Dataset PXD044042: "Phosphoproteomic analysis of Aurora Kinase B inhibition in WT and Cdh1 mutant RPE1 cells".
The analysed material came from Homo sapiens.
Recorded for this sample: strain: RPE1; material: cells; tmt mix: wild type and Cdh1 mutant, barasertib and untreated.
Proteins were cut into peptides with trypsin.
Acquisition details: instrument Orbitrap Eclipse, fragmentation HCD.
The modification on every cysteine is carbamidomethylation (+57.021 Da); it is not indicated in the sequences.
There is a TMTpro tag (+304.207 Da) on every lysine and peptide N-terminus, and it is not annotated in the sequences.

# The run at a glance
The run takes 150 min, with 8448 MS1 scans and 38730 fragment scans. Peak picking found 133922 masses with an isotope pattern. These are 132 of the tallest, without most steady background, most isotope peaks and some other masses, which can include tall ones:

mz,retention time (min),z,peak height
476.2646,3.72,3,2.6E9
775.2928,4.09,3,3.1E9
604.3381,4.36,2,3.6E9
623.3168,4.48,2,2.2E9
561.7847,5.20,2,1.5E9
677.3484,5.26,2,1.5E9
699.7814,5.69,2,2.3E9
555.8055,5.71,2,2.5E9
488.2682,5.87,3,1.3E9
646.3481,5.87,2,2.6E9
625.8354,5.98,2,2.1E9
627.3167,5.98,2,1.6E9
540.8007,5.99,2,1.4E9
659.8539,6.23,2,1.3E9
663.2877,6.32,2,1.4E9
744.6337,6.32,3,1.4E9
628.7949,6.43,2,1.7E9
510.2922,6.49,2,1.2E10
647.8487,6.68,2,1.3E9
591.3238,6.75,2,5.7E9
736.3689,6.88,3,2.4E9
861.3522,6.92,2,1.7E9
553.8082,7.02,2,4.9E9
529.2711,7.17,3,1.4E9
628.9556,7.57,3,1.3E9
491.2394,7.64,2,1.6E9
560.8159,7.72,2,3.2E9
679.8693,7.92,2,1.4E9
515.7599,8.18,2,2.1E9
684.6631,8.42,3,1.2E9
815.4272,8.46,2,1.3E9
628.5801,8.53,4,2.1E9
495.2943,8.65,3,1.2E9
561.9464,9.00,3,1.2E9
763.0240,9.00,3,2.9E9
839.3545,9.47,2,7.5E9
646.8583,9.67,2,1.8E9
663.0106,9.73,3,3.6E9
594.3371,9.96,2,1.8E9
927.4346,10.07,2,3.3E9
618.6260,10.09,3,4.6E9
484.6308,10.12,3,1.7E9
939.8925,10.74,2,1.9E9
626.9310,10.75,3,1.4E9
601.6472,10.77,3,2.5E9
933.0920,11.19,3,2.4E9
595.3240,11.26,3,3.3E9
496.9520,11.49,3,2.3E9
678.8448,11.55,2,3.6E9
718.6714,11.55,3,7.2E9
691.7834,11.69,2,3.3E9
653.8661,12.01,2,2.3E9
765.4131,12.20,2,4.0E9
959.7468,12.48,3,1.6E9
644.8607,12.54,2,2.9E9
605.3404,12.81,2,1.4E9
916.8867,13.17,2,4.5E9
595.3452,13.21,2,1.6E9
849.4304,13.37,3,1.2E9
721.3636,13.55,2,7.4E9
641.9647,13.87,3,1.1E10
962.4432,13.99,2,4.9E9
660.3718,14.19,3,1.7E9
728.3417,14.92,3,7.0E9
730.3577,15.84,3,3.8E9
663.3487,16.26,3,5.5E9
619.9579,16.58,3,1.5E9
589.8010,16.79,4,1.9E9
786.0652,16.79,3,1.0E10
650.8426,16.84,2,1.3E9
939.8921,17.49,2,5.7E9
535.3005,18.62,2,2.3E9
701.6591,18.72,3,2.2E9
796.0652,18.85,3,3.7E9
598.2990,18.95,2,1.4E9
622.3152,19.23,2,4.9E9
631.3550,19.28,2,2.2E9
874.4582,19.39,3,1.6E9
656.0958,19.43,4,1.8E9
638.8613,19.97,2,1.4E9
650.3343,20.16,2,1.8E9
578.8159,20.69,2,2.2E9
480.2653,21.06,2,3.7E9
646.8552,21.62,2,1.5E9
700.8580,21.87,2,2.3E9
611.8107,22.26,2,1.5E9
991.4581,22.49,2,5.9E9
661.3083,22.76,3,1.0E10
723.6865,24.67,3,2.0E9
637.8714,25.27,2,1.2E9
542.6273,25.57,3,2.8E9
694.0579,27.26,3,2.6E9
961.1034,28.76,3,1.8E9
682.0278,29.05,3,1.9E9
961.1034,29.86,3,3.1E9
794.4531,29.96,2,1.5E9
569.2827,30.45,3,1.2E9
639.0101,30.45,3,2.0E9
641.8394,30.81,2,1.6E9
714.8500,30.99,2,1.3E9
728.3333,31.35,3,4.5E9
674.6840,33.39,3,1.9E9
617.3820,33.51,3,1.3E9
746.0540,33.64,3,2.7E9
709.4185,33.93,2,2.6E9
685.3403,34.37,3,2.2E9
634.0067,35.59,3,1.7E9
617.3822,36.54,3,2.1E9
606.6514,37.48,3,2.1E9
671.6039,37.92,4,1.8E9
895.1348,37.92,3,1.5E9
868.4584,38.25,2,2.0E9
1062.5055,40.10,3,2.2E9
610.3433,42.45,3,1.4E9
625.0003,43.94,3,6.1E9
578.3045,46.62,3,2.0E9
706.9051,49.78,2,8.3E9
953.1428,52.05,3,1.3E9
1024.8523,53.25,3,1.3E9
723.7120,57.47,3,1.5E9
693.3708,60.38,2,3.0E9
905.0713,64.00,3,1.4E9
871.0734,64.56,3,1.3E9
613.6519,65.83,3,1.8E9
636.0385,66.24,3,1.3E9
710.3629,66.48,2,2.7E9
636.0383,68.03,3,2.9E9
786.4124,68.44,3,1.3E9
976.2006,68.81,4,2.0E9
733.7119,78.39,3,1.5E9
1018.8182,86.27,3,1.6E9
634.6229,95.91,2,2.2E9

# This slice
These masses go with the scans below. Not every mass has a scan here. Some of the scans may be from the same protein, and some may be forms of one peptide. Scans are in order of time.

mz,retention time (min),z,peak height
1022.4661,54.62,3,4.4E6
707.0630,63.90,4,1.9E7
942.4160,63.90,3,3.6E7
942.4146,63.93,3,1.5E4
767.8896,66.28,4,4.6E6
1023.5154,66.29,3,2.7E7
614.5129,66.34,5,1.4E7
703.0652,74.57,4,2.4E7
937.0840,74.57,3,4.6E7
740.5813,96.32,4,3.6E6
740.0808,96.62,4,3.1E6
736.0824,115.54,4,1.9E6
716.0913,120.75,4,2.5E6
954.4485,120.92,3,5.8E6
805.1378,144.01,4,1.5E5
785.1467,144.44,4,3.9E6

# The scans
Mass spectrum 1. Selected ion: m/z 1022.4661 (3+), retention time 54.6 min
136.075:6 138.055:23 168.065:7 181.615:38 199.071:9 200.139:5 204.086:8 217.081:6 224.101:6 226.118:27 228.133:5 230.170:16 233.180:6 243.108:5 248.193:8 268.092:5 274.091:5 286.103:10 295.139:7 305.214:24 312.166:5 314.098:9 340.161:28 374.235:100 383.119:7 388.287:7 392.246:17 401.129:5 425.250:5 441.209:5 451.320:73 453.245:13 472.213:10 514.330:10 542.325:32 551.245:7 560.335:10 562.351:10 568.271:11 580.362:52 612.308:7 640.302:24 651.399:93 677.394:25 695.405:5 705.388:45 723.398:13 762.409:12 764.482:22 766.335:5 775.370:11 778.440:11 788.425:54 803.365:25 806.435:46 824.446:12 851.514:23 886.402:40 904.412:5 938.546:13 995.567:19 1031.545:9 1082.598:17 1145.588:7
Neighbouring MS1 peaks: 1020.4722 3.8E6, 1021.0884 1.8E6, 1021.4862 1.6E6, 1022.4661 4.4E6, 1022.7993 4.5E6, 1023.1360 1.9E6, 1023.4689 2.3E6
Annotated peaks: y1 (451.32), y2 (580.36), y3 (651.40), y4 (764.48), y5 (851.51), y6 (938.55), y7 (995.57), y8 (1082.60), b1 (472.21), b3 (640.30), b4 (803.37), b5 (904.41), y2-H2O (562.35), y4-NH3++ (374.24), b3-H3PO4 (542.33), b4-H3PO4 (705.39), b5-H3PO4 (806.44), b5-H2O (886.40), b7-H3PO4 (1031.55), b8-H3PO4 (1145.59), a3 (612.31), a4 (775.37), int(ES-H2O) (199.07), int(NL-CO) (200.14), int(ES) (217.08), int(PQ) (226.12), int(NL) (228.13), int(QN) (243.11), int(PQN) (340.16), int(TPQN) (441.21), int(PQNL) (453.25), int(PQNLD) (568.27), imm(Y) (136.08), intact tag (305.21)
Putative peptide: S(ph)PAYTPQNLDS(ph)ESESGSSIAEK (uncertain, 55%); or S(ph)PAYTPQNLDSES(ph)ESGSSIAEK (uncertain, 40%)
Positional isomers that this scan does not fully resolve.

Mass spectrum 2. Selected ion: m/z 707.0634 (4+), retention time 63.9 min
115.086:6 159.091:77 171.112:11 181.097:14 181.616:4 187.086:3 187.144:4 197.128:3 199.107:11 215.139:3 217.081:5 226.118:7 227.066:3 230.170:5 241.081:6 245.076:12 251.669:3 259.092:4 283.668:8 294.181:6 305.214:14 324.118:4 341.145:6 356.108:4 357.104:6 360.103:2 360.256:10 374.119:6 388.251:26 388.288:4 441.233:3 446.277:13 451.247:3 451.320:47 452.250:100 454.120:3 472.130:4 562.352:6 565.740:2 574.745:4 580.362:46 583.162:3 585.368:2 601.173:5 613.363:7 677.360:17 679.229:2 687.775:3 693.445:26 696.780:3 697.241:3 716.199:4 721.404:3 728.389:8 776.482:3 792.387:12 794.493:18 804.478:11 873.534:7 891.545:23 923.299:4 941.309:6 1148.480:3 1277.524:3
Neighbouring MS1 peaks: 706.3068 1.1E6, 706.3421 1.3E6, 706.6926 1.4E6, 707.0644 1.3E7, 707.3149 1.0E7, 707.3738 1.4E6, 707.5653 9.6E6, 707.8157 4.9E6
Annotated peaks: y1 (451.32), y2 (580.36), y3 (693.45), y4 (794.49), y5 (891.55), y5++ (446.28), b1 (452.25), b3 (677.36), b4 (792.39), y2-H2O (562.35), y4-H2O (776.48), y5-H2O (873.53), b3-CH4SO (613.36), b4-CH4SO (728.39), b8-H3PO4 (1148.48), b9-H3PO4 (1277.52), int(PT-CO) (171.11), int(PT-H2O) (181.10), int(TL-CO) (187.14), int(TL-H2O) (197.13), int(PT) (199.11), int(TL) (215.14), int(DE-CO) (217.08), int(PQ) (226.12), int(DE-H2O) (227.07), int(EE-H2O) (241.08), int(DE) (245.08), int(EE) (259.09), int(PQD) (341.15), int(EDE-H2O) (356.11), int(DDE) (360.10), int(EDE) (374.12), int(PTLE) (441.23), imm(W) (159.09), intact tag (305.21)
Putative peptide: M(ox)PQDGS(ph)DDEDEEWPTLEK (secure, 99%)

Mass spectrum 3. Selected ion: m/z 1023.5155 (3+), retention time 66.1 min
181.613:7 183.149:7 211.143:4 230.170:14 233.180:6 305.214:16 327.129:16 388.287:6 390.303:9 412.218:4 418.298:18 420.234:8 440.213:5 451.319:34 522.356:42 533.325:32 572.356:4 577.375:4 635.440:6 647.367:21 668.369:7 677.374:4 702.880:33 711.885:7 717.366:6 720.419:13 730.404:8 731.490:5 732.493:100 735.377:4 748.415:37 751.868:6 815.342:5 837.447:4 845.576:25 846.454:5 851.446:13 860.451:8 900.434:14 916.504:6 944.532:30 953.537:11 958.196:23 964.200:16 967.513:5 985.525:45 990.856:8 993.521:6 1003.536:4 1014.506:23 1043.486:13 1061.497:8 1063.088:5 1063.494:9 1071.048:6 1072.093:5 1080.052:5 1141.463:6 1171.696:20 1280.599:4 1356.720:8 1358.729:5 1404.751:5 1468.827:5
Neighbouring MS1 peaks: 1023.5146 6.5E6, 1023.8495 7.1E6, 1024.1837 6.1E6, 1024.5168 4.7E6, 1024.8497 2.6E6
Annotated peaks: y1 (451.32), y2 (522.36), y3 (635.44), y4 (732.49), y5 (845.58), y8 (1171.70), y11 (1468.83), y15++ (993.52), b1 (418.30), b2 (533.33), b3 (647.37), b4 (748.42), b6 (916.50), y15-H3PO4++ (944.53), b4-H2O (730.40), b7-H3PO4 (985.53), b10-H3PO4++ (668.37), b11-H3PO4++ (751.87), b14-H3PO4++ (900.43), b17-H3PO4++ (1063.49), a1 (390.30), a4 (720.42), precursor-H3PO4+++ (990.86), int(IP-CO) (183.15), int(IP) (211.14), int(PND) (327.13), int(PNDI) (440.21), intact tag (305.21)
Putative peptide: LDNTPAS(ph)PPRS(ph)PAEPNDIPIAK (secure, 99%)

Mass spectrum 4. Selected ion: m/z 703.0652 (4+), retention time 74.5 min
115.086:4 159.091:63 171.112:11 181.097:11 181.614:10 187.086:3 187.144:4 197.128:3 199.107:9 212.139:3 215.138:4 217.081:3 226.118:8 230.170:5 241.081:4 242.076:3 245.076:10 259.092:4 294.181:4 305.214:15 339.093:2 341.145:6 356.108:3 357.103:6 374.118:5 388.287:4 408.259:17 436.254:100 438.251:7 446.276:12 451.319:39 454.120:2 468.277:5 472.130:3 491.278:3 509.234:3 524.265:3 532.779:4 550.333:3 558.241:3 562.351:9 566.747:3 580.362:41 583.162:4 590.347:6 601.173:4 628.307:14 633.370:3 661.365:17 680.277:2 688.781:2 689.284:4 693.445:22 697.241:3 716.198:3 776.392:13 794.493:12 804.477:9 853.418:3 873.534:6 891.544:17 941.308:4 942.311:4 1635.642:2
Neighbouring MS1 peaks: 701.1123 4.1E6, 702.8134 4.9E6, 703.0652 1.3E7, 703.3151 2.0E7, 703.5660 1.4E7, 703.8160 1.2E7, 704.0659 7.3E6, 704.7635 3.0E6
Relative to scan 2, this peptide measures about 15.99 Da lighter. Shared peaks include that scan's y1, y2, y3, y4, y5 and y5++. Moved by the same mass: scan 2's b1 to 436.25, b3 to 661.37, b4 to 776.39.
Annotated peaks: y1 (451.32), y2 (580.36), y3 (693.45), y4 (794.49), y5 (891.54), y5++ (446.28), b1 (436.25), b3 (661.37), b4 (776.39), y2-H2O (562.35), y5-H2O (873.53), a1 (408.26), a3 (633.37), int(PT-CO) (171.11), int(PT-H2O) (181.10), int(TL-CO) (187.14), int(TL-H2O) (197.13), int(PT) (199.11), int(TL) (215.14), int(DE-CO) (217.08), int(PQ) (226.12), int(EE-H2O) (241.08), int(DE) (245.08), int(EE) (259.09), int(PQD) (341.15), int(EDE-H2O) (356.11), int(EDE) (374.12), imm(W) (159.09), intact tag (305.21)
Putative peptide: MPQDGS(ph)DDEDEEWPTLEK (probable, 90%)

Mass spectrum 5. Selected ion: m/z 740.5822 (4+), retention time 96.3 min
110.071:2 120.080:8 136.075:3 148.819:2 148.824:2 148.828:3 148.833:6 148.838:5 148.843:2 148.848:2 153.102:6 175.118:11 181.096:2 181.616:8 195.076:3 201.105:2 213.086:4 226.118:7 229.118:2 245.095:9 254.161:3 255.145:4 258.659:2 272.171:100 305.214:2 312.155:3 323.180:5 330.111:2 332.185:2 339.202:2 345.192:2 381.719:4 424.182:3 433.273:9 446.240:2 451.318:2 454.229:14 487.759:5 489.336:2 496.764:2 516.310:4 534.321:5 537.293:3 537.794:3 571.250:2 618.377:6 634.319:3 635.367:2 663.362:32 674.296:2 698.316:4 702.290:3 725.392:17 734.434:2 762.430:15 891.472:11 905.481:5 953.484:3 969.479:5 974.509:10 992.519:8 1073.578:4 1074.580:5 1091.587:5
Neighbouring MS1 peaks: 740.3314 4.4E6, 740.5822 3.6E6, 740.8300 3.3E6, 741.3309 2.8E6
Annotated peaks: y1 (175.12), y2 (272.17), y6 (725.39), y8 (969.48), b1 (433.27), b2 (534.32), b3 (663.36), b4 (762.43), b5 (891.47), b6 (992.52), b7 (1091.59), y2-H2O (254.16), y2-NH3 (255.15), y8-CH4SO (905.48), b2-H2O (516.31), b6-H2O (974.51), b7-H2O (1073.58), a3 (635.37), a4 (734.43), int(DP) (213.09), int(PQ) (226.12), int(EV) (229.12), int(PM(ox)) (245.10), int(PQL) (339.20), int(PQLD) (454.23), int(PM(ox)PQLD) (698.32), imm(F) (120.08), intact tag (305.21), b7-H2O 13C (1074.58)
Putative peptide: QTEVETVMS(ph)EVS(ph)GFPM(ox)PQLDPR isolated at M+2 (probable, 85%); or QTEVETVM(ox)S(ph)EVS(ph)GFPMPQLDPR isolated at M+2 (outside chance, 10%)
Positional isomers that this scan does not fully resolve.

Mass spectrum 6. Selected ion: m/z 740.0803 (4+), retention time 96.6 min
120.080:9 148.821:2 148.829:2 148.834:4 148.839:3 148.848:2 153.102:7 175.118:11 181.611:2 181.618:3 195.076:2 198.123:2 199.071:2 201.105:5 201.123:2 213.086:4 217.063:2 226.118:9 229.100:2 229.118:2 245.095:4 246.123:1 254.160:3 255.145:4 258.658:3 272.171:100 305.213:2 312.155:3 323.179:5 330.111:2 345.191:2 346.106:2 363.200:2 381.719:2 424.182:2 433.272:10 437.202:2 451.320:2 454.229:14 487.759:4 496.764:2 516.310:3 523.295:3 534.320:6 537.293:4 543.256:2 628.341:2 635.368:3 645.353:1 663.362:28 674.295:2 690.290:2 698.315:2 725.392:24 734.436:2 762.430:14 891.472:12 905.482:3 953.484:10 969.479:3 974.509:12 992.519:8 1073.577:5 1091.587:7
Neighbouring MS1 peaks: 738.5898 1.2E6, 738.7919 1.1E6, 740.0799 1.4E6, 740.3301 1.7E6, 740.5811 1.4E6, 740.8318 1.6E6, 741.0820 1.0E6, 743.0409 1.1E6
Annotated peaks: y1 (175.12), y2 (272.17), y5 (628.34), y6 (725.39), y6++ (363.20), y8 (969.48), b1 (433.27), b2 (534.32), b3 (663.36), b4 (762.43), b5 (891.47), b6 (992.52), b7 (1091.59), y2-H2O (254.16), y2-NH3 (255.15), y8-CH4SO (905.48), b2-H2O (516.31), b3-H2O (645.35), b6-H2O (974.51), b7-H2O (1073.58), a3 (635.37), a4 (734.44), int(PQ-CO) (198.12), int(TV) (201.12), int(DP) (213.09), int(PQ) (226.12), int(EV) (229.12), int(PM(ox)) (245.10), int(PQLD) (454.23), int(PM(ox)PQLD) (698.32), imm(F) (120.08), intact tag (305.21)
Putative peptide: QTEVETVMS(ph)EVS(ph)GFPM(ox)PQLDPR (uncertain, 50%); or QTEVETVM(ox)S(ph)EVS(ph)GFPMPQLDPR (uncertain, 45%)
Positional isomers that this scan does not fully resolve.

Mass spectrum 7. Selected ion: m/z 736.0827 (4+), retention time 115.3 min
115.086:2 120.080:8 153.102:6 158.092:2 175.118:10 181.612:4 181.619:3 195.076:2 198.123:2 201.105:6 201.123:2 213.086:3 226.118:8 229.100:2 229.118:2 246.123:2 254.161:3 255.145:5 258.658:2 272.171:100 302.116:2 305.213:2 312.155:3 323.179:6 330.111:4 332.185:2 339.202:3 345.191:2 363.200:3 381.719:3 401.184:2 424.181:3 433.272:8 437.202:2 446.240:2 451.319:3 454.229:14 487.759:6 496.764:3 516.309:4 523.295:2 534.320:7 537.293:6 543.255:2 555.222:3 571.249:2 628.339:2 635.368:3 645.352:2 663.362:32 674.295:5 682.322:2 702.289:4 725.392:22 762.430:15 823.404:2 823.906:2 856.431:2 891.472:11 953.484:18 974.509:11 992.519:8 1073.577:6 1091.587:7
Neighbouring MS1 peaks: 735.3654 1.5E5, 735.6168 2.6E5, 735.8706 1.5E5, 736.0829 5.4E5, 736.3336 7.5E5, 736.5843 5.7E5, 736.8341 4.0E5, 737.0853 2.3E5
Annotated peaks: y1 (175.12), y2 (272.17), y5 (628.34), y6 (725.39), y6++ (363.20), y7 (856.43), y8 (953.48), b1 (433.27), b2 (534.32), b3 (663.36), b4 (762.43), b5 (891.47), b6 (992.52), b7 (1091.59), y1-NH3 (158.09), y2-H2O (254.16), y2-NH3 (255.15), b2-H2O (516.31), b3-H2O (645.35), b6-H2O (974.51), b7-H2O (1073.58), a3 (635.37), int(PQ-CO) (198.12), int(PM-CO) (201.11), int(TV) (201.12), int(DP) (213.09), int(PQ) (226.12), int(PM) (229.10), int(EV) (229.12), int(PQL) (339.20), int(PQLD) (454.23), int(PMPQLD) (682.32), imm(F) (120.08), intact tag (305.21)
Putative peptide: QTEVETVMS(ph)EVS(ph)GFPMPQLDPR (probable, 85%); or QTEVET(ph)VMSEVS(ph)GFPMPQLDPR (outside chance, 5%); or QTEVET(ph)VMS(ph)EVSGFPMPQLDPR (outside chance, 5%)
Positional isomers that this scan does not fully resolve.

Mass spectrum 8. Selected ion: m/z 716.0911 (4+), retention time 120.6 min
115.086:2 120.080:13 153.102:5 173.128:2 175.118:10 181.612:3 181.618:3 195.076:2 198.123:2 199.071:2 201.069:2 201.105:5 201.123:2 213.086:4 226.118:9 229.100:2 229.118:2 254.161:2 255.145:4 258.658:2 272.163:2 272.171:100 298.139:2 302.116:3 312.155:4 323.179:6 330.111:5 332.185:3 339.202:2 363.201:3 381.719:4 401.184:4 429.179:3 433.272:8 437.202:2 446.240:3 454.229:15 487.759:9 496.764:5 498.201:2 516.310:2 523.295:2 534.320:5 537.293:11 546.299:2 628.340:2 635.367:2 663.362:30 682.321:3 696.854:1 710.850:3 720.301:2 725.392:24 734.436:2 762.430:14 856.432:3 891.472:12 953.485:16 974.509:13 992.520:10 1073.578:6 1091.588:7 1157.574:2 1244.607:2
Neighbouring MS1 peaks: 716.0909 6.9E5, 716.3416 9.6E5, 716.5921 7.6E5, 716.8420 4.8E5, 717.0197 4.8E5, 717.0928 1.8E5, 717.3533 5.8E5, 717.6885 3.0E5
Against scan 7, the neutral mass is about 79.97 Da lighter. Recurring here: scan 7's b7, y1, y2, y5, y6, y6++, y7 and y8.
Annotated peaks: y1 (175.12), y2 (272.17), y5 (628.34), y6 (725.39), y6++ (363.20), y7 (856.43), y8 (953.49), y10 (1157.57), y11 (1244.61), b1 (433.27), b2 (534.32), b3 (663.36), b4 (762.43), b5 (891.47), b6 (992.52), b7 (1091.59), y2-H2O (254.16), y2-NH3 (255.15), b2-H2O (516.31), b6-H2O (974.51), b7-H2O (1073.58), a3 (635.37), a4 (734.44), int(TV-CO) (173.13), int(PQ-CO) (198.12), int(PM-CO) (201.11), int(TV) (201.12), int(DP) (213.09), int(PQ) (226.12), int(PM) (229.10), int(EV) (229.12), int(PQL) (339.20), int(PQLD) (454.23), int(PMPQLD) (682.32), imm(F) (120.08)
Putative peptide: QTEVETVMS(ph)EVSGFPMPQLDPR (probable, 95%)

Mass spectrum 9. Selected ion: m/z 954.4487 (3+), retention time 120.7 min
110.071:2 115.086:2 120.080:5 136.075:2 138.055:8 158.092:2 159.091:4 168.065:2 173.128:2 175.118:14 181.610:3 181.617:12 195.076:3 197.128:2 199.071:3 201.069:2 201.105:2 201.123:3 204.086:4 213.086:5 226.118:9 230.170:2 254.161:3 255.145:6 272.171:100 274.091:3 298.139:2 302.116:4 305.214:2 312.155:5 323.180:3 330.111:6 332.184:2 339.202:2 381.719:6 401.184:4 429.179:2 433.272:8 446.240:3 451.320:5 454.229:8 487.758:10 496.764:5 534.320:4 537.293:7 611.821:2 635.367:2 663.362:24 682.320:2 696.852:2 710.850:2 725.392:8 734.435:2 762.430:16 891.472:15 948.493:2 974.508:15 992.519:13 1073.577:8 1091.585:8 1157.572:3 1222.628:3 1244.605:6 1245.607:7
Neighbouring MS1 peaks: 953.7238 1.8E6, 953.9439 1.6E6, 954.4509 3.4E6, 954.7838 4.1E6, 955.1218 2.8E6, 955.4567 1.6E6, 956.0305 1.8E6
The same neutral mass as scan 8, in a different charge state and at about the same time. The peaks in common include that scan's b5, b6, b7, y1, y2, y6, y10 and y11.
Annotated peaks: y1 (175.12), y2 (272.17), y6 (725.39), y10 (1157.57), y11 (1244.61), b1 (433.27), b2 (534.32), b3 (663.36), b4 (762.43), b5 (891.47), b6 (992.52), b7 (1091.59), b8 (1222.63), y1-NH3 (158.09), y2-H2O (254.16), y2-NH3 (255.15), b6-H2O (974.51), b7-H2O (1073.58), a3 (635.37), a4 (734.44), int(TV-CO) (173.13), int(TV) (201.12), int(DP) (213.09), int(PQ) (226.12), int(PQL) (339.20), int(PQLD) (454.23), int(PMPQLD) (682.32), imm(F) (120.08), intact tag (305.21), y11 13C (1245.61)
Putative peptide: QTEVETVMS(ph)EVSGFPMPQLDPR (secure, 98%)

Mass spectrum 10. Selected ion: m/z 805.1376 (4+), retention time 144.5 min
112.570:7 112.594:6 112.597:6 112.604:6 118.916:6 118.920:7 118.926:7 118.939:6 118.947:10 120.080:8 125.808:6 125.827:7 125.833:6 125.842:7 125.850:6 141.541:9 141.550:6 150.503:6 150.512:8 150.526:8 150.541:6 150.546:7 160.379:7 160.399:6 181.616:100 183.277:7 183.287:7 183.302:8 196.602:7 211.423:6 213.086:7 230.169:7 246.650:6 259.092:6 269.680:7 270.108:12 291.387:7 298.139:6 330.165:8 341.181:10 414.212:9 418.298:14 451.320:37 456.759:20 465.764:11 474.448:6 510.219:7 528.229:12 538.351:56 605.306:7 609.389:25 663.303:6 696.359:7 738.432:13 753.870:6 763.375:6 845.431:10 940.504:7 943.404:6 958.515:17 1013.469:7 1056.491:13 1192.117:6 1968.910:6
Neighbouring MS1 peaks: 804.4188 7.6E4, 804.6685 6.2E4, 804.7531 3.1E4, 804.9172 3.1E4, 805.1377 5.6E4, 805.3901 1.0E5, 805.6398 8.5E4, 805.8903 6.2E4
Annotated peaks: y1 (451.32), y2 (538.35), y2++ (269.68), y3 (609.39), y4 (738.43), b1 (418.30), b6-H3PO4 (943.40), b7-H3PO4 (1056.49), int(GPD) (270.11), int(TDI) (330.17), int(PDVTD) (528.23)
Putative peptide: LSS(ph)SDS(ph)IGPDVTDILSDIAEEASK (outside chance, 20%); or LSSS(ph)DS(ph)IGPDVTDILSDIAEEASK (outside chance, 15%); or LSS(ph)S(ph)DSIGPDVTDILSDIAEEASK (outside chance, 15%); or LS(ph)S(ph)SDSIGPDVTDILSDIAEEASK (outside chance, 15%); or other (outside chance, 35%)
Positional isomers that this scan does not fully resolve.

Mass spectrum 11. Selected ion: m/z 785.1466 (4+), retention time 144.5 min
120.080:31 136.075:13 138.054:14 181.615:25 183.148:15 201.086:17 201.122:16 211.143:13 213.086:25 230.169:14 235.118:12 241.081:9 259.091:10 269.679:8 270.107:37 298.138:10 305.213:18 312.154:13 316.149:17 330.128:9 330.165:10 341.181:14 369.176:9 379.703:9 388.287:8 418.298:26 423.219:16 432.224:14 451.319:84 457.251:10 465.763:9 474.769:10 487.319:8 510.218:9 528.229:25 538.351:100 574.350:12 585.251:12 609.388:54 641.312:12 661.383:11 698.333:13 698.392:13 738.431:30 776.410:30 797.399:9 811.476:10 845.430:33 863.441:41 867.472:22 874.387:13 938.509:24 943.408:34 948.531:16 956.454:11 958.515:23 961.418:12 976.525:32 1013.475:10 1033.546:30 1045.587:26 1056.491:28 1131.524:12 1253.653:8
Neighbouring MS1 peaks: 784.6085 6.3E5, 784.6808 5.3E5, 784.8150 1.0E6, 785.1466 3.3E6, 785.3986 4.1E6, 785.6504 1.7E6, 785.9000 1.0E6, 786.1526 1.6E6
Annotated peaks: y1 (451.32), y2 (538.35), y2++ (269.68), y3 (609.39), y4 (738.43), y5 (867.47), y6 (938.51), y9 (1253.65), b1 (418.30), b5 (874.39), b6 (961.42), b8 (1131.52), b2-H3PO4 (487.32), b3-H3PO4 (574.35), b4-H3PO4 (661.38), b5-H3PO4 (776.41), b6-H3PO4 (863.44), b6-H2O (943.41), b7-H3PO4 (976.53), b7-H2O (1056.49), b8-H3PO4 (1033.55), int(AE) (201.09), int(SI) (201.12), int(PD) (213.09), int(EE-H2O) (241.08), int(EE) (259.09), int(GPD) (270.11), int(DSI-H2O) (298.14), int(PDV) (312.15), int(DSI) (316.15), int(AEE) (330.13), int(TDI) (330.17), int(GPDV) (369.18), int(PDVTD) (528.23), int(PDVTDI) (641.31), intact tag (305.21)
Putative peptide: LS(ph)SSDSIGPDVTDILSDIAEEASK (uncertain, 55%); or LSS(ph)SDSIGPDVTDILSDIAEEASK (outside chance, 30%); or LSSS(ph)DSIGPDVTDILSDIAEEASK (outside chance, 10%)
Positional isomers that this scan does not fully resolve.

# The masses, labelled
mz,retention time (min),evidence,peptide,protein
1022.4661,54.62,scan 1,S(ph)PAYTPQNLDS(ph)ESESGSSIAEK (site uncertain),MED1
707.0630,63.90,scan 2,M(ox)PQDGS(ph)DDEDEEWPTLEK,BYSL
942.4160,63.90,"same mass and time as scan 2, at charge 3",M(ox)PQDGS(ph)DDEDEEWPTLEK,BYSL
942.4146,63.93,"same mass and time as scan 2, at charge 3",M(ox)PQDGS(ph)DDEDEEWPTLEK,BYSL
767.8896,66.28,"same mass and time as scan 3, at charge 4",LDNTPAS(ph)PPRS(ph)PAEPNDIPIAK,TACC2
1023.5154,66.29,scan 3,LDNTPAS(ph)PPRS(ph)PAEPNDIPIAK,TACC2
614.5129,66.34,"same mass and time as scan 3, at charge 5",LDNTPAS(ph)PPRS(ph)PAEPNDIPIAK,TACC2
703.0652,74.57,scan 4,MPQDGS(ph)DDEDEEWPTLEK,BYSL
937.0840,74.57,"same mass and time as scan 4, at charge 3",MPQDGS(ph)DDEDEEWPTLEK,BYSL
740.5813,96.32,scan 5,QTEVETVMS(ph)EVS(ph)GFPM(ox)PQLDPR isolated at M+2 (site uncertain),BYSL
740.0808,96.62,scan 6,QTEVETVMS(ph)EVS(ph)GFPM(ox)PQLDPR (site uncertain),BYSL
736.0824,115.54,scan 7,QTEVETVMS(ph)EVS(ph)GFPMPQLDPR (site uncertain),BYSL
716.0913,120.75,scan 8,QTEVETVMS(ph)EVSGFPMPQLDPR,BYSL
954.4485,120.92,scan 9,QTEVETVMS(ph)EVSGFPMPQLDPR,BYSL
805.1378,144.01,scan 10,LSS(ph)SDS(ph)IGPDVTDILSDIAEEASK (only a guess),"MED1, if the peptide is right"
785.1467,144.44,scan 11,LS(ph)SSDSIGPDVTDILSDIAEEASK (site uncertain),MED1

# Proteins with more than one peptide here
- Scans 1 and 11: 2 peptides of Mediator of RNA polymerase II transcription subunit 1 (MED1, Q15648). These scans cover residues 769-792 and 1453-1474 of its 1581 residues. Scan 10 may belong here too.
- Scans 2, 4, 5, 6, 7, 8 and 9: 2 peptides of Bystin (BYSL, Q13895). These scans cover residues 93-110 and 159-180 of its 437 residues.